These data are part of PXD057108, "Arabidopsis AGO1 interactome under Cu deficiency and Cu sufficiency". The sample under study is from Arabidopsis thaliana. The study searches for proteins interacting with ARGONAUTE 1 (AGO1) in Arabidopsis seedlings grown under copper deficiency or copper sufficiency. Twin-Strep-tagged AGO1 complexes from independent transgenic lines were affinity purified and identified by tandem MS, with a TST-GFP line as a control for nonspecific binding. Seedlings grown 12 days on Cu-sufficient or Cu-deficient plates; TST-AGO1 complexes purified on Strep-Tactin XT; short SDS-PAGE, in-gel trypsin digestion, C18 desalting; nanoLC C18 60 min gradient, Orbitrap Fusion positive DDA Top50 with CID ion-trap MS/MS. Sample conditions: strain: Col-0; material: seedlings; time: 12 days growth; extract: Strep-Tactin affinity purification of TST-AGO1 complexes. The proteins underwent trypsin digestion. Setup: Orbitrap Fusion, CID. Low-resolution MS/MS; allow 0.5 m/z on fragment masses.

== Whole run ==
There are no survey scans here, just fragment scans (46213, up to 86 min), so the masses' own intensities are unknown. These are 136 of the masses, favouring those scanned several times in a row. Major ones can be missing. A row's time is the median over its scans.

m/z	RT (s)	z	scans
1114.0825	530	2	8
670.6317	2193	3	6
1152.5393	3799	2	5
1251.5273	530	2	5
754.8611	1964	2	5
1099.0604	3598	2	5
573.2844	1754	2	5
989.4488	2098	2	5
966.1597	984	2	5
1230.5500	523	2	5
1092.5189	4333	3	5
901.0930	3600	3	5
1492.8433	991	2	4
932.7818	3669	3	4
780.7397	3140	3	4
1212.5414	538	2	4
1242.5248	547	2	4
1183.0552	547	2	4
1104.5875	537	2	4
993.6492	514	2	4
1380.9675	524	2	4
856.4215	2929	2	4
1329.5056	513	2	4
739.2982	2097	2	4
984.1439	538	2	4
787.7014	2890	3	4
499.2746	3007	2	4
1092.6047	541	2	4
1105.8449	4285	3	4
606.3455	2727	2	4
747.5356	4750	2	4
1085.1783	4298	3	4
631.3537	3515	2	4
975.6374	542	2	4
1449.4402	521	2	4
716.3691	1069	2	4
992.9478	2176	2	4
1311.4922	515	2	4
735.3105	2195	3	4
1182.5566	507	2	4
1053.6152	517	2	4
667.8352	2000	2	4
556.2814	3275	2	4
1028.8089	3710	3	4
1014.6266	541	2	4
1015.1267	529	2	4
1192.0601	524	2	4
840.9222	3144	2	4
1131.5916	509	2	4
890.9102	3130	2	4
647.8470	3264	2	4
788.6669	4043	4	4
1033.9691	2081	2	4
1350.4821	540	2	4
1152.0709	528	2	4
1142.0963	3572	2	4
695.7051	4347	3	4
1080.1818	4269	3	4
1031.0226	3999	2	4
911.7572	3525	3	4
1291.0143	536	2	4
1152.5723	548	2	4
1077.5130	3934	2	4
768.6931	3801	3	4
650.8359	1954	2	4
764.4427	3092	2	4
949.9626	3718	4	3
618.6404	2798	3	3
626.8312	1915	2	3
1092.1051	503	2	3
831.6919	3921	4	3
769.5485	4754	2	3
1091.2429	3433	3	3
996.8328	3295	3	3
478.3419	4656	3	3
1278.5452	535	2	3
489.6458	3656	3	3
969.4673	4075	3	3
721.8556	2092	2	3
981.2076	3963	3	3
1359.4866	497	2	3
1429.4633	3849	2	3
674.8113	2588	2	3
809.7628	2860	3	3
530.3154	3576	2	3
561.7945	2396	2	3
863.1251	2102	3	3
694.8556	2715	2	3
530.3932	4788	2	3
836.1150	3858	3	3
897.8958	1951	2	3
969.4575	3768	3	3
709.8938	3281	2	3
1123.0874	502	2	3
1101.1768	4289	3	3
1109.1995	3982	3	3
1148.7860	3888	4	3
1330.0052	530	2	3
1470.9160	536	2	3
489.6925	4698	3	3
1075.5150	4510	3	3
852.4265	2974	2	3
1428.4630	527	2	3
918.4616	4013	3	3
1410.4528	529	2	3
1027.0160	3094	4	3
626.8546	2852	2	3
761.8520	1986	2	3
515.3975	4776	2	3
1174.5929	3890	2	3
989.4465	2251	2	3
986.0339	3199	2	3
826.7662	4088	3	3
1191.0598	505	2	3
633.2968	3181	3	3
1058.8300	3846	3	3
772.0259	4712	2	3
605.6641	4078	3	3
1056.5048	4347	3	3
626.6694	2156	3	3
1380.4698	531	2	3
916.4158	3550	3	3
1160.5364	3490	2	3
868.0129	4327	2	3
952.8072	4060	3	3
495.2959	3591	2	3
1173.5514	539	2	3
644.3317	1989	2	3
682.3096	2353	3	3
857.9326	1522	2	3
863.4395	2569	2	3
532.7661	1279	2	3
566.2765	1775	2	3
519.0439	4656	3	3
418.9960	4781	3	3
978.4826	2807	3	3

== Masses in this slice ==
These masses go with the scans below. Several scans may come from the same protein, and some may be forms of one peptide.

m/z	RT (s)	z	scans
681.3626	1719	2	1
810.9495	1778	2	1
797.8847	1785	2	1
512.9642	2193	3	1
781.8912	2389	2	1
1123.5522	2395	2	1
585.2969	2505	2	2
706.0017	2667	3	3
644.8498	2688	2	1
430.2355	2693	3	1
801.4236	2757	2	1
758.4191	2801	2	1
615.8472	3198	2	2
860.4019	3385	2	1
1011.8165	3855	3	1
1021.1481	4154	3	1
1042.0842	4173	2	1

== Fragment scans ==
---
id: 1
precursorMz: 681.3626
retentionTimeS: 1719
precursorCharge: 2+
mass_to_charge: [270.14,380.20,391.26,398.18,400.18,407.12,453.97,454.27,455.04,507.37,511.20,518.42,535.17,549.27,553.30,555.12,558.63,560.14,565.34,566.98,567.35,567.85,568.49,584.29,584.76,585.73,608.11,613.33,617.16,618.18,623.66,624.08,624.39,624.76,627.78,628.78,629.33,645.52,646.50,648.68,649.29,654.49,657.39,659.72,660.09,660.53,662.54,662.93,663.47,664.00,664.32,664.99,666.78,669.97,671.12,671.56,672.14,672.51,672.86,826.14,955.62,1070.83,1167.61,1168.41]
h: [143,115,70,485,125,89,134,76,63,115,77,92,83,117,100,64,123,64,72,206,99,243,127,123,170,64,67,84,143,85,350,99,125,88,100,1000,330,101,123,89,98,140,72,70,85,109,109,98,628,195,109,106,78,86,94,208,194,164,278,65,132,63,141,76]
Possible identities: {"GHPDPLKGDALNK": "90%"}
Source protein: Protein MODIFIED TRANSPORT TO THE VACUOLE 1 (MTV1, Q9C5H4)
Explained peaks: 407.12 -> b4, 560.14 -> y5, 584.29 -> y11^2+, 617.16 -> y6 or b6, 672.14 -> prec-H2O^2+, 955.62 -> y9, 1167.61 -> y11

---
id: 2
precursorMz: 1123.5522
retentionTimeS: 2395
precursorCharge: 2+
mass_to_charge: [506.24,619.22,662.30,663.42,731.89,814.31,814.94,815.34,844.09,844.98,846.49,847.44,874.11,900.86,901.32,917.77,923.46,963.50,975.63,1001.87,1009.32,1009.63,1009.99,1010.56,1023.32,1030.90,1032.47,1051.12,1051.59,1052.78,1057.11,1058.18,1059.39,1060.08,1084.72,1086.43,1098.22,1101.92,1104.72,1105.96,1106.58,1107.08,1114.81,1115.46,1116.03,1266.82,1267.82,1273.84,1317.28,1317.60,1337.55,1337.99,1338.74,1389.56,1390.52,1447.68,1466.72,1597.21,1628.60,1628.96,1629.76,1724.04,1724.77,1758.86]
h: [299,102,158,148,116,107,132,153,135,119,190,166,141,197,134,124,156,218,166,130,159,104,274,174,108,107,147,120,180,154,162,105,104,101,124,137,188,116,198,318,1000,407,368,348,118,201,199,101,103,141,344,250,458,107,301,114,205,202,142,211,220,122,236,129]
Possible identities: {"QATTSEYKAYQEQVLSNSAK": "90%"}
Source protein: Serine hydroxymethyltransferase 1, mitochondrial (SHM1, Q9SZJ5)
Explained peaks: 506.24 -> y5, 619.22 -> y6, 846.49 -> y8, 963.50 -> b9-NH3, 975.63 -> y9, 1114.81 -> prec-H2O^2+, 1115.46 -> prec-NH3^2+, 1266.82 -> y11, 1267.82 -> y11 M+1, 1337.55 -> y12, 1628.96 -> y14, 1629.76 -> y14 M+1

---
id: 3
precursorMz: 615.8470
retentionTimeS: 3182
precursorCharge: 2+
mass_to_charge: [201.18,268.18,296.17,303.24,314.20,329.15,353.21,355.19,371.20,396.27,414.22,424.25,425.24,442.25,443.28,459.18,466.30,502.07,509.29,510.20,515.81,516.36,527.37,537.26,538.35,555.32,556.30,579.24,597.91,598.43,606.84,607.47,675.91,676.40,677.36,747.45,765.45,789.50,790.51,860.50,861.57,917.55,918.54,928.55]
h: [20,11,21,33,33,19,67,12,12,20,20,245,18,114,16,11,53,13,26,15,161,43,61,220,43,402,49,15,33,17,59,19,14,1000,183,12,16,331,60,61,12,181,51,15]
Possible identities: {"EALGALPLYQR": "99%"}
Source protein: Cytochrome b-c1 complex subunit 7-1, mitochondrial (QCR7-1, Q9SUU5) (or a close relative)
Explained peaks: 201.18 -> b2, 296.17 -> b3-H2O, 303.24 -> y2, 314.20 -> b3, 353.21 -> b4-H2O, 414.22 -> a5, 424.25 -> b5-H2O, 425.24 -> b5-H2O M+1, 442.25 -> b5, 443.28 -> b5 M+1, 466.30 -> y3, 515.81 -> y9^2+, 527.37 -> a6, 537.26 -> b6-H2O, 555.32 -> b6, 556.30 -> b6 M+1, 606.84 -> prec-H2O^2+, 676.40 -> y5, 677.36 -> y5 M+1, 765.45 -> b8, 789.50 -> y6, 790.51 -> y6 M+1, 860.50 -> y7, 861.57 -> y7 M+1, 917.55 -> y8, 918.54 -> y8 M+1, 928.55 -> b9

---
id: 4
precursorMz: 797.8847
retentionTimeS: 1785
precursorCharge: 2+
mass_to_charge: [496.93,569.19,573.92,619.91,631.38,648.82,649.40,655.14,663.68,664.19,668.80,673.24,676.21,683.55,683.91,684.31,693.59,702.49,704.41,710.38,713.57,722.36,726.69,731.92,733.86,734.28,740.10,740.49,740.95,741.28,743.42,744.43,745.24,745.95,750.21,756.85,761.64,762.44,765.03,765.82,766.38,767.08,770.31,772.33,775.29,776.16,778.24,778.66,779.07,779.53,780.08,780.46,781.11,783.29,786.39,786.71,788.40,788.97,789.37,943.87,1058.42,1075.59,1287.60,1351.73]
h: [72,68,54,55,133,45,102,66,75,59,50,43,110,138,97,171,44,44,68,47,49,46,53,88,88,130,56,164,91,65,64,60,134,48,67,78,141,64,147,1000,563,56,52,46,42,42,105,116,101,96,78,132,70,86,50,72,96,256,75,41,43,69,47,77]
Possible identities: {"AM[+15.9949]DLSM[+15.9949]KHEYLPK": "90%"}
Source protein: Cytochrome b-c1 complex subunit 7-1, mitochondrial (QCR7-1, Q9SUU5)
Explained peaks: 631.38 -> y5-H2O or y10^2+, 649.40 -> y5, 786.39 -> y6, 788.97 -> prec-H2O^2+, 1058.42 -> b9-NH3, 1075.59 -> b9, 1351.73 -> b11

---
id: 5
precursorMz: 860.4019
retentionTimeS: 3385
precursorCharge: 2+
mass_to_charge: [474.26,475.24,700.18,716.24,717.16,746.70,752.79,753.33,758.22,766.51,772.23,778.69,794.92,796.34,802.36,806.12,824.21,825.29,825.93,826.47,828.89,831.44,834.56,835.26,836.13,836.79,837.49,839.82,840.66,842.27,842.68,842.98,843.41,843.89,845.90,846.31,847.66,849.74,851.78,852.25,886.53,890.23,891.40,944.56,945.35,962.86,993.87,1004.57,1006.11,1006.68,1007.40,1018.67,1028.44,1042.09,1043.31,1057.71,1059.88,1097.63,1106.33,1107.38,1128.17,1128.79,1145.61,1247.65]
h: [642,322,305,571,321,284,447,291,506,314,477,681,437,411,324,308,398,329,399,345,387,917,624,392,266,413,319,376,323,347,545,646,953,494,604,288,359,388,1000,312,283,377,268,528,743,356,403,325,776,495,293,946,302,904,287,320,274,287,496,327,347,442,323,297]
Possible identities: {"SEAC[+57.0215]QSLLDELNNAR": "90%"}
Source protein: HAD-superfamily hydrolase, subfamily IG, 5'-nucleotidase (At2g23890, A0A178VR03)
Explained peaks: 474.26 -> y4, 716.24 -> y6, 717.16 -> y6 M+1, 831.44 -> y7, 851.78 -> prec-H2O^2+, 944.56 -> y8, 1004.57 -> b9, 1057.71 -> y9

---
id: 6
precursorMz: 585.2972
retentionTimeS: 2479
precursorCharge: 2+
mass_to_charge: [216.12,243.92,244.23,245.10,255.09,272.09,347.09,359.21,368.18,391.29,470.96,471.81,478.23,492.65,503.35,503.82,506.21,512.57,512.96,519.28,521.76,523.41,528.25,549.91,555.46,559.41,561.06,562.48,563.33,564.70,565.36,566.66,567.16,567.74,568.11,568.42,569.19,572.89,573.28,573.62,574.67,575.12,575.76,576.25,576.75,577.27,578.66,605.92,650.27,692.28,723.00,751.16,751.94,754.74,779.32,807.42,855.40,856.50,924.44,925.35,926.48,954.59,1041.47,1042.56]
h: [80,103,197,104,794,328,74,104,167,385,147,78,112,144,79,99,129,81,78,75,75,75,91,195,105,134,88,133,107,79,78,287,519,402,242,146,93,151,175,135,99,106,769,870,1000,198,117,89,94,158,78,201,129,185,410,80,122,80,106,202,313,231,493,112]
Possible identities: {"KSFDVSDFPK": "99%"}
Source protein: Furry (F13G24.260, Q9SD78)
Explained peaks: 216.12 -> b2, 244.23 -> y2, 391.29 -> y3, 478.23 -> b4, 503.35 -> b9-H2O^2+, 506.21 -> y4, 576.25 -> prec-H2O^2+, 692.28 -> y6, 779.32 -> b7, 807.42 -> y7, 926.48 -> b8, 954.59 -> y8, 1041.47 -> y9, 1042.56 -> y9 M+1

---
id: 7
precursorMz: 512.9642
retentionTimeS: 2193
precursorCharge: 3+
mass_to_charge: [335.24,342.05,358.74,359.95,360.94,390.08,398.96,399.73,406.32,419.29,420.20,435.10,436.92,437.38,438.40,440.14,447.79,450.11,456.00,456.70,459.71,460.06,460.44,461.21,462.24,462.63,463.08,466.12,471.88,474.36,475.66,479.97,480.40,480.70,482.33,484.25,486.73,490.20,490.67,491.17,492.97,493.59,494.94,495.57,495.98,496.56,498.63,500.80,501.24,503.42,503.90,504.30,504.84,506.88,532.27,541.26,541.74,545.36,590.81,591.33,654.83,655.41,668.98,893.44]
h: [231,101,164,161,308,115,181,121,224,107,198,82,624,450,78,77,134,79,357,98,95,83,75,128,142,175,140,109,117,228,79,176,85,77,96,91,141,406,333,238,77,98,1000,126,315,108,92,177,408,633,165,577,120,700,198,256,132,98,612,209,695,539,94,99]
Possible identities: {"VEKVLEAVHIASNK": "99%"}
Source protein: Serine hydroxymethyltransferase 1, mitochondrial (SHM1, Q9SZJ5)
Explained peaks: 419.29 -> y4, 420.20 -> y8^2+, 435.10 -> b8^2+, 475.66 -> y9-H2O^2+, 503.42 -> b9^2+, 532.27 -> y5, 541.26 -> y10^2+, 590.81 -> y11^2+, 654.83 -> y12^2+

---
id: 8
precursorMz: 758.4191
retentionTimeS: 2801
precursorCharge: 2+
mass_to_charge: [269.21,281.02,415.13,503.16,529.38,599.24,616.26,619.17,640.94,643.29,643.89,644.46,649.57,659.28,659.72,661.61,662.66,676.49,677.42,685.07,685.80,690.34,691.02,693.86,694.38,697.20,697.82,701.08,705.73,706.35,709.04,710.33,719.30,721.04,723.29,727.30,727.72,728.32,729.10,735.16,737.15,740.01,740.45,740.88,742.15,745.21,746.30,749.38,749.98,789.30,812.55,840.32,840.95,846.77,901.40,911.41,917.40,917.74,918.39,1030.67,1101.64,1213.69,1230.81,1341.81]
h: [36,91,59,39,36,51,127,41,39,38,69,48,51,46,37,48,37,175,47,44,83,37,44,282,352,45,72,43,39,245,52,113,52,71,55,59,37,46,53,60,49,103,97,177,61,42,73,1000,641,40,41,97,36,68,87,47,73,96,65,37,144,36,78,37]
Compared with scan 3, the neutral mass is about 285.14 Da heavier. Recurring here: scan 3's y5 and y8. Moved by the same mass: scan 3's b3 to 599.24 (b5 here), b5 to 727.30 (b7 here), b6 to 840.32 (b8 here).
Possible identities: {"EREALGALPLYQR": "99%"}
Source protein: Cytochrome b-c1 complex subunit 7-1, mitochondrial (QCR7-1, Q9SUU5) (or a close relative)
Explained peaks: 269.21 -> b2-NH3, 415.13 -> b3, 599.24 -> b5, 616.26 -> y11^2+, 676.49 -> y5, 677.42 -> y5 M+1, 694.38 -> y12^2+, 710.33 -> b7-NH3, 727.30 -> b7, 749.38 -> prec-H2O^2+, 812.55 -> a8, 840.32 -> b8, 917.74 -> y8, 1030.67 -> y9, 1101.64 -> y10, 1230.81 -> y11, 1341.81 -> b12

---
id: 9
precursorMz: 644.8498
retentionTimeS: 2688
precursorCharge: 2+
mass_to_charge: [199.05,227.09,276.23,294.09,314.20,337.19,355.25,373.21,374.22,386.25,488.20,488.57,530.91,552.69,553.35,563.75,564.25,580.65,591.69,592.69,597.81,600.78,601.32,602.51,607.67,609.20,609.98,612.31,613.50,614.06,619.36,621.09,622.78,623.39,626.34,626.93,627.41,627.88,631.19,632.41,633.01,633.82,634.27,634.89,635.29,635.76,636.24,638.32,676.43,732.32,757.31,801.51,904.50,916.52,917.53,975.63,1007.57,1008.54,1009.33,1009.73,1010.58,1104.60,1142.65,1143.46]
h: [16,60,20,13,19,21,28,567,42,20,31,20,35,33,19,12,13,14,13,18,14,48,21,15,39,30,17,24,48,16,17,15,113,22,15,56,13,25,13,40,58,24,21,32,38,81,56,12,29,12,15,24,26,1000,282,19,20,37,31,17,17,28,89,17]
Possible identities: {"ALEAFRLDPEK": "99%"}
Source protein: Serine hydroxymethyltransferase 1, mitochondrial (SHM1, Q9SZJ5)
Explained peaks: 276.23 -> y2, 355.25 -> y3-H2O, 373.21 -> y3, 374.22 -> y3 M+1, 601.32 -> y5, 635.76 -> prec-H2O^2+, 801.51 -> b7, 904.50 -> y7, 916.52 -> b8, 917.53 -> b8 M+1, 1104.60 -> y9, 1142.65 -> b10, 1143.46 -> b10 M+1

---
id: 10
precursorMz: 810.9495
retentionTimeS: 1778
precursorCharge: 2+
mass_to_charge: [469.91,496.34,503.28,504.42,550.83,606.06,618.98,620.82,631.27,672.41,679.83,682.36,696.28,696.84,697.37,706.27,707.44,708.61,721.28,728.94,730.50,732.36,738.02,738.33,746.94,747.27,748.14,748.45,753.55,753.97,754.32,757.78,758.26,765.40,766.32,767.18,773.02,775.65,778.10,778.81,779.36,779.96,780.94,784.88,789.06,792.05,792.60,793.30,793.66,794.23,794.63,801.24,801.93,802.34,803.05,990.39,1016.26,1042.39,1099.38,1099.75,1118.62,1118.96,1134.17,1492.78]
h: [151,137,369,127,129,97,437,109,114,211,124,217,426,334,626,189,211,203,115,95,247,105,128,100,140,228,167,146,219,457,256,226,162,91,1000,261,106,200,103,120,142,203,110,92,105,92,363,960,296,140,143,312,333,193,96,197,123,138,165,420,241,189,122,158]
Possible identities: {"VALTHGPTNVKPQMK": "99%"}
Source protein: hypothetical protein (AT9943_LOCUS14298, A0A7G2EWY5)
Explained peaks: 503.28 -> y4, 618.98 -> y11^2+, 631.27 -> y5, 730.50 -> y6, 801.93 -> prec-H2O^2+, 990.39 -> b10, 1099.75 -> y10, 1118.62 -> b11

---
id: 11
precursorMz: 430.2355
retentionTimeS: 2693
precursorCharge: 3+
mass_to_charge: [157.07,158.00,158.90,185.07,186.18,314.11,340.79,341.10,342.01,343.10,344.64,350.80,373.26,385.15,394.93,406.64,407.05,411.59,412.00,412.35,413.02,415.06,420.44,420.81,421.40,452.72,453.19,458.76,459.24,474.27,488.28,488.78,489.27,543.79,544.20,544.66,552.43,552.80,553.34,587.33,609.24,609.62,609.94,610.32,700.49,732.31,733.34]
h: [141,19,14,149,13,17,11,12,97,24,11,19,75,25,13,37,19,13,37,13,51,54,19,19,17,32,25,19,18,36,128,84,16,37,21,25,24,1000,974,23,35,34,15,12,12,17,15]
Possible identities: {"ALEAFRLDPEK": "99%"}
Source protein: Serine hydroxymethyltransferase 1, mitochondrial (SHM1, Q9SZJ5)
Explained peaks: 157.07 -> a2, 185.07 -> b2, 373.26 -> y3, 385.15 -> b4, 452.72 -> y7^2+, 488.28 -> y4 or y8^2+, 543.79 -> y9-H2O^2+, 552.80 -> y9^2+, 609.24 -> y10^2+

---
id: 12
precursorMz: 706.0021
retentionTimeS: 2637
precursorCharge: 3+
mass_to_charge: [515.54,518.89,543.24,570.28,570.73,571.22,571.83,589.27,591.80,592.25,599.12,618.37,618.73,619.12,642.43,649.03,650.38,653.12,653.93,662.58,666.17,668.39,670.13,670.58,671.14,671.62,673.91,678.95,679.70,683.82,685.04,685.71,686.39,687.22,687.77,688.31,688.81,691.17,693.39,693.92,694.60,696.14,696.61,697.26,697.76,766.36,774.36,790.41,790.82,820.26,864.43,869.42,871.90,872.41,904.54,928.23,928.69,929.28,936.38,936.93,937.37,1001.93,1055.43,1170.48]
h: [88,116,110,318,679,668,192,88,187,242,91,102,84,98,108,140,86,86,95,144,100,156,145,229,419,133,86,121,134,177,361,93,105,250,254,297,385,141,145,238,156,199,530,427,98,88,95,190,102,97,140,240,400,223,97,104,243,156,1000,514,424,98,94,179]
Possible identities: {"EEDYITDFEMELLLMPK": "90%"}
Source protein: Callose synthase 9 (CALS9, Q9SFU6)
Explained peaks: 650.38 -> b5, 790.41 -> y13^2+, 871.90 -> y14^2+ or b14^2+, 936.93 -> b15^2+

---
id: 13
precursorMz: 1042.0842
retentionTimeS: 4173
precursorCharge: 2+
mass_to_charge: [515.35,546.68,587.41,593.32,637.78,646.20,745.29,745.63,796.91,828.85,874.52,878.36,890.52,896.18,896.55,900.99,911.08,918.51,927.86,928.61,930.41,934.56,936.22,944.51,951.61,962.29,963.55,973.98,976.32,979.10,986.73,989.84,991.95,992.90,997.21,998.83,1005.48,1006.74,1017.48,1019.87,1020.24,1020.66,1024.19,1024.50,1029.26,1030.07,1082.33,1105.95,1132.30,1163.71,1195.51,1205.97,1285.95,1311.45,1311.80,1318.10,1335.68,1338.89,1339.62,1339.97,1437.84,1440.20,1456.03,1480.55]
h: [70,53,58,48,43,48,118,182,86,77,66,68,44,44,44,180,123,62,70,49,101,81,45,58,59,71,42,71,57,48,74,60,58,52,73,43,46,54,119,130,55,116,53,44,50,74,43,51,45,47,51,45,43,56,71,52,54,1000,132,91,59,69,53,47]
Possible identities: {"IAVFSQVPAENGELIQVLR": "90%"}
Source protein: 3-isopropylmalate dehydratase (AT9943_LOCUS9297, A0A7G2EJL0)
Explained peaks: 515.35 -> y4, 745.63 -> b7, 896.55 -> b9-NH3, 927.86 -> y8, 1338.89 -> y12, 1456.03 -> b14

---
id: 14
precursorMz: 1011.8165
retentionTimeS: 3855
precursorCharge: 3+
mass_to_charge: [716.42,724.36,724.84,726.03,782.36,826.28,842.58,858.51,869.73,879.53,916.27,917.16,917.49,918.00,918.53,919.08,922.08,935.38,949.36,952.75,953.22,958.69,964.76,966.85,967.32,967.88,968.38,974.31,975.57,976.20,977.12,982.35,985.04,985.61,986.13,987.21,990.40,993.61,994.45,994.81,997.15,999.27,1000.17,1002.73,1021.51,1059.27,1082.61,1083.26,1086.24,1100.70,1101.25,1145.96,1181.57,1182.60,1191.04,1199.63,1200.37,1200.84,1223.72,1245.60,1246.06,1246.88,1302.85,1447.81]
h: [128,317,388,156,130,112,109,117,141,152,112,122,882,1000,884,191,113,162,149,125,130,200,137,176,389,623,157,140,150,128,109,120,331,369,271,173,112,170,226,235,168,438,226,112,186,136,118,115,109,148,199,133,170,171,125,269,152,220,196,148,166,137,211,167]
Possible identities: {"C[+57.0215]PATIDEEAIVPSSDPETVYNIVYHGR with an M+1 precursor": "85%"}
Source protein: Furry (F13G24.260, Q9SD78)
Explained peaks: 724.36 -> y12^2+, 858.51 -> y7, 916.27 -> b8, 917.49 -> y16^2+, 967.32 -> y17^2+, 1021.51 -> y8, 1059.27 -> y19^2+, 1181.57 -> b11-H2O, 1199.63 -> b11, 1245.60 -> y22^2+, 1447.81 -> y12

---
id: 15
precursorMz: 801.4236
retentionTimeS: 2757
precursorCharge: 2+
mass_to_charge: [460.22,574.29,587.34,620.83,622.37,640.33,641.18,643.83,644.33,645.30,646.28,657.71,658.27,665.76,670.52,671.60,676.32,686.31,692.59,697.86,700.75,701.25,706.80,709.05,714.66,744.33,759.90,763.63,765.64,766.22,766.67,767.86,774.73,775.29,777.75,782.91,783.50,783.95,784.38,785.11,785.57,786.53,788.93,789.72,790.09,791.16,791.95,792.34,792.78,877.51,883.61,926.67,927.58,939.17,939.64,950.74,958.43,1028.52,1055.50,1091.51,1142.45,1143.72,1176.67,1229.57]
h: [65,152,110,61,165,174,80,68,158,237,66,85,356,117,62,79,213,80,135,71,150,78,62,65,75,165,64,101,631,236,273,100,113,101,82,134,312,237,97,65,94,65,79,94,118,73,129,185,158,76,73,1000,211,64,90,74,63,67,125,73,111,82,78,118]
Possible identities: {"ATVTSSEPALANLEAK": "99%"}
Source protein: HAD-superfamily hydrolase, subfamily IG, 5'-nucleotidase (At2g23890, A0A178VR03)
Explained peaks: 574.29 -> y5, 645.30 -> y6, 646.28 -> y6 M+1, 658.27 -> b7-H2O, 665.76 -> y13^2+, 676.32 -> b7, 765.64 -> y15^2+, 792.34 -> prec-H2O^2+, 926.67 -> y9, 927.58 -> y9 M+1, 1028.52 -> b11, 1055.50 -> y10, 1142.45 -> b12 or y11, 1229.57 -> y12

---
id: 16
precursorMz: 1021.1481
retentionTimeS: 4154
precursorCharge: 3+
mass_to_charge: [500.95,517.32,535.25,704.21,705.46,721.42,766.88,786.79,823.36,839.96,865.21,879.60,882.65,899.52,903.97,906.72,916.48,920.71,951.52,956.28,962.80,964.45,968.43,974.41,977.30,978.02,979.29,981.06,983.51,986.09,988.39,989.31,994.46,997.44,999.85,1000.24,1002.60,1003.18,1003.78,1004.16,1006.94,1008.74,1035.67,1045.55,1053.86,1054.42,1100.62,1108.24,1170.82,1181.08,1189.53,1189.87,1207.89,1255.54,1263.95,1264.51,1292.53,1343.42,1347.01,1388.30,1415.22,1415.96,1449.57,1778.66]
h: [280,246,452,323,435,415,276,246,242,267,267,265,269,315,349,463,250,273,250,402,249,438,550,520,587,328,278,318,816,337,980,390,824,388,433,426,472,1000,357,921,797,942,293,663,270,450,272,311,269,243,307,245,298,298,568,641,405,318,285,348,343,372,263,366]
Possible identities: {"ISSVNAMSALC[+57.0215]EATGADVTQVSYAVGTDSR with an M+1 precursor": "70%", "ISSVN[+0.9840]AMSALC[+57.0215]EATGADVTQVSYAVGTDSR": "5%"}
Source protein: UDP-glucose 6-dehydrogenase 2 (UGD2, Q9LIA8), if the peptide is right
Explained peaks (best match): 517.32 -> y5-H2O, 535.25 -> y5, 705.46 -> y7, 839.96 -> b17^2+, 899.52 -> y18^2+, 964.45 -> y19^2+, 974.41 -> b10, 1053.86 -> b21^2+, 1054.42 -> y10, 1100.62 -> y21^2+, 1170.82 -> y23-H2O^2+, 1263.95 -> b25^2+, 1292.53 -> b26^2+

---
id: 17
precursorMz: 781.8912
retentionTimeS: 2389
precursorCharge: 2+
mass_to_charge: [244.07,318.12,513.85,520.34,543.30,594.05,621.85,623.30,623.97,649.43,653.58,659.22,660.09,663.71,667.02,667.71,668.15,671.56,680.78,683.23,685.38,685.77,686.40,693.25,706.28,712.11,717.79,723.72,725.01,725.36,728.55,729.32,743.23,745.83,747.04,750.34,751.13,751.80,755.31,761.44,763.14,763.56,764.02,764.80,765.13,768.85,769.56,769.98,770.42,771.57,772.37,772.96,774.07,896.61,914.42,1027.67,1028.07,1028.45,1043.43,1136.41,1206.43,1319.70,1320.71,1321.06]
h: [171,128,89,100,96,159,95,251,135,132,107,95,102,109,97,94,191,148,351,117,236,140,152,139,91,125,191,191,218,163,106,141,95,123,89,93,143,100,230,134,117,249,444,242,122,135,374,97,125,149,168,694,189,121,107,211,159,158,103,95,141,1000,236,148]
Compared with scan 4, this peptide measures about 31.99 Da lighter. The peaks in common include scan 4's y5. Shifted by that mass: that scan's b9 to 1043.43, b11 to 1319.70.
Possible identities: {"AMDLSMKHEYLPK": "99%"}
Source protein: Cytochrome b-c1 complex subunit 7-1, mitochondrial (QCR7-1, Q9SUU5)
Explained peaks: 244.07 -> y2, 318.12 -> b3, 520.34 -> y4, 623.30 -> y10^2+, 649.43 -> y5, 680.78 -> y11^2+, 772.96 -> prec-H2O^2+, 914.42 -> y7 or b8, 1043.43 -> b9, 1206.43 -> b10, 1319.70 -> b11, 1320.71 -> b11 M+1

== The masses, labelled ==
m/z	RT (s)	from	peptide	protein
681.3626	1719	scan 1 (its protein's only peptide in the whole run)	GHPDPLKGDALNK	MTV1 (rests on one peptide)
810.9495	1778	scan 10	VALTHGPTNVKPQMK	hypothetical protein (A0A7G2EWY5)
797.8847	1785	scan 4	AM[+15.9949]DLSM[+15.9949]KHEYLPK	QCR7-1
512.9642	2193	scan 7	VEKVLEAVHIASNK	SHM1
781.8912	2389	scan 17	AMDLSMKHEYLPK	QCR7-1
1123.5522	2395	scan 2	QATTSEYKAYQEQVLSNSAK	SHM1
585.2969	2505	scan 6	KSFDVSDFPK	F13G24.260
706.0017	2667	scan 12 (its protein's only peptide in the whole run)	EEDYITDFEMELLLMPK	CALS9 (rests on one peptide)
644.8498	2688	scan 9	ALEAFRLDPEK	SHM1
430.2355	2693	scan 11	ALEAFRLDPEK	SHM1
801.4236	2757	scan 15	ATVTSSEPALANLEAK	HAD-superfamily hydrolase, subfamily IG, 5'-nucleotidase (A0A178VR03)
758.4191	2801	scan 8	EREALGALPLYQR	QCR7-1 (or a close relative)
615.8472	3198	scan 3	EALGALPLYQR	QCR7-1 (or a close relative)
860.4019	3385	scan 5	SEAC[+57.0215]QSLLDELNNAR	HAD-superfamily hydrolase, subfamily IG, 5'-nucleotidase (A0A178VR03)
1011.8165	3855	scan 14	C[+57.0215]PATIDEEAIVPSSDPETVYNIVYHGR with an M+1 precursor	F13G24.260
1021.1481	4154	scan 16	ISSVNAMSALC[+57.0215]EATGADVTQVSYAVGTDSR with an M+1 precursor (uncertain)	UGD2, if the peptide is right
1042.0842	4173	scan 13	IAVFSQVPAENGELIQVLR	3-isopropylmalate dehydratase (A0A7G2EJL0)

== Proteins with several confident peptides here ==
- Scans 2, 7, 9 and 11: 3 peptides of Serine hydroxymethyltransferase 1, mitochondrial (SHM1, Q9SZJ5). These scans cover residues 129-139, 346-365 and 401-414 of its 517 residues.
- Scans 3, 4, 8 and 17: 3 peptides of Cytochrome b-c1 complex subunit 7-1, mitochondrial (QCR7-1, Q9SUU5). These scans cover residues 69-81 and 107-119 of its 122 residues. 2 of the peptides could also come from a close relative.
- Scans 5 and 15: 2 peptides of HAD-superfamily hydrolase, subfamily IG, 5'-nucleotidase (At2g23890, A0A178VR03). These scans cover residues 37-52 and 486-500 of its 578 residues.
- Scans 6 and 14: 2 peptides of Furry (F13G24.260, Q9SD78). These scans cover residues 49-75 and 102-111 of its 131 residues.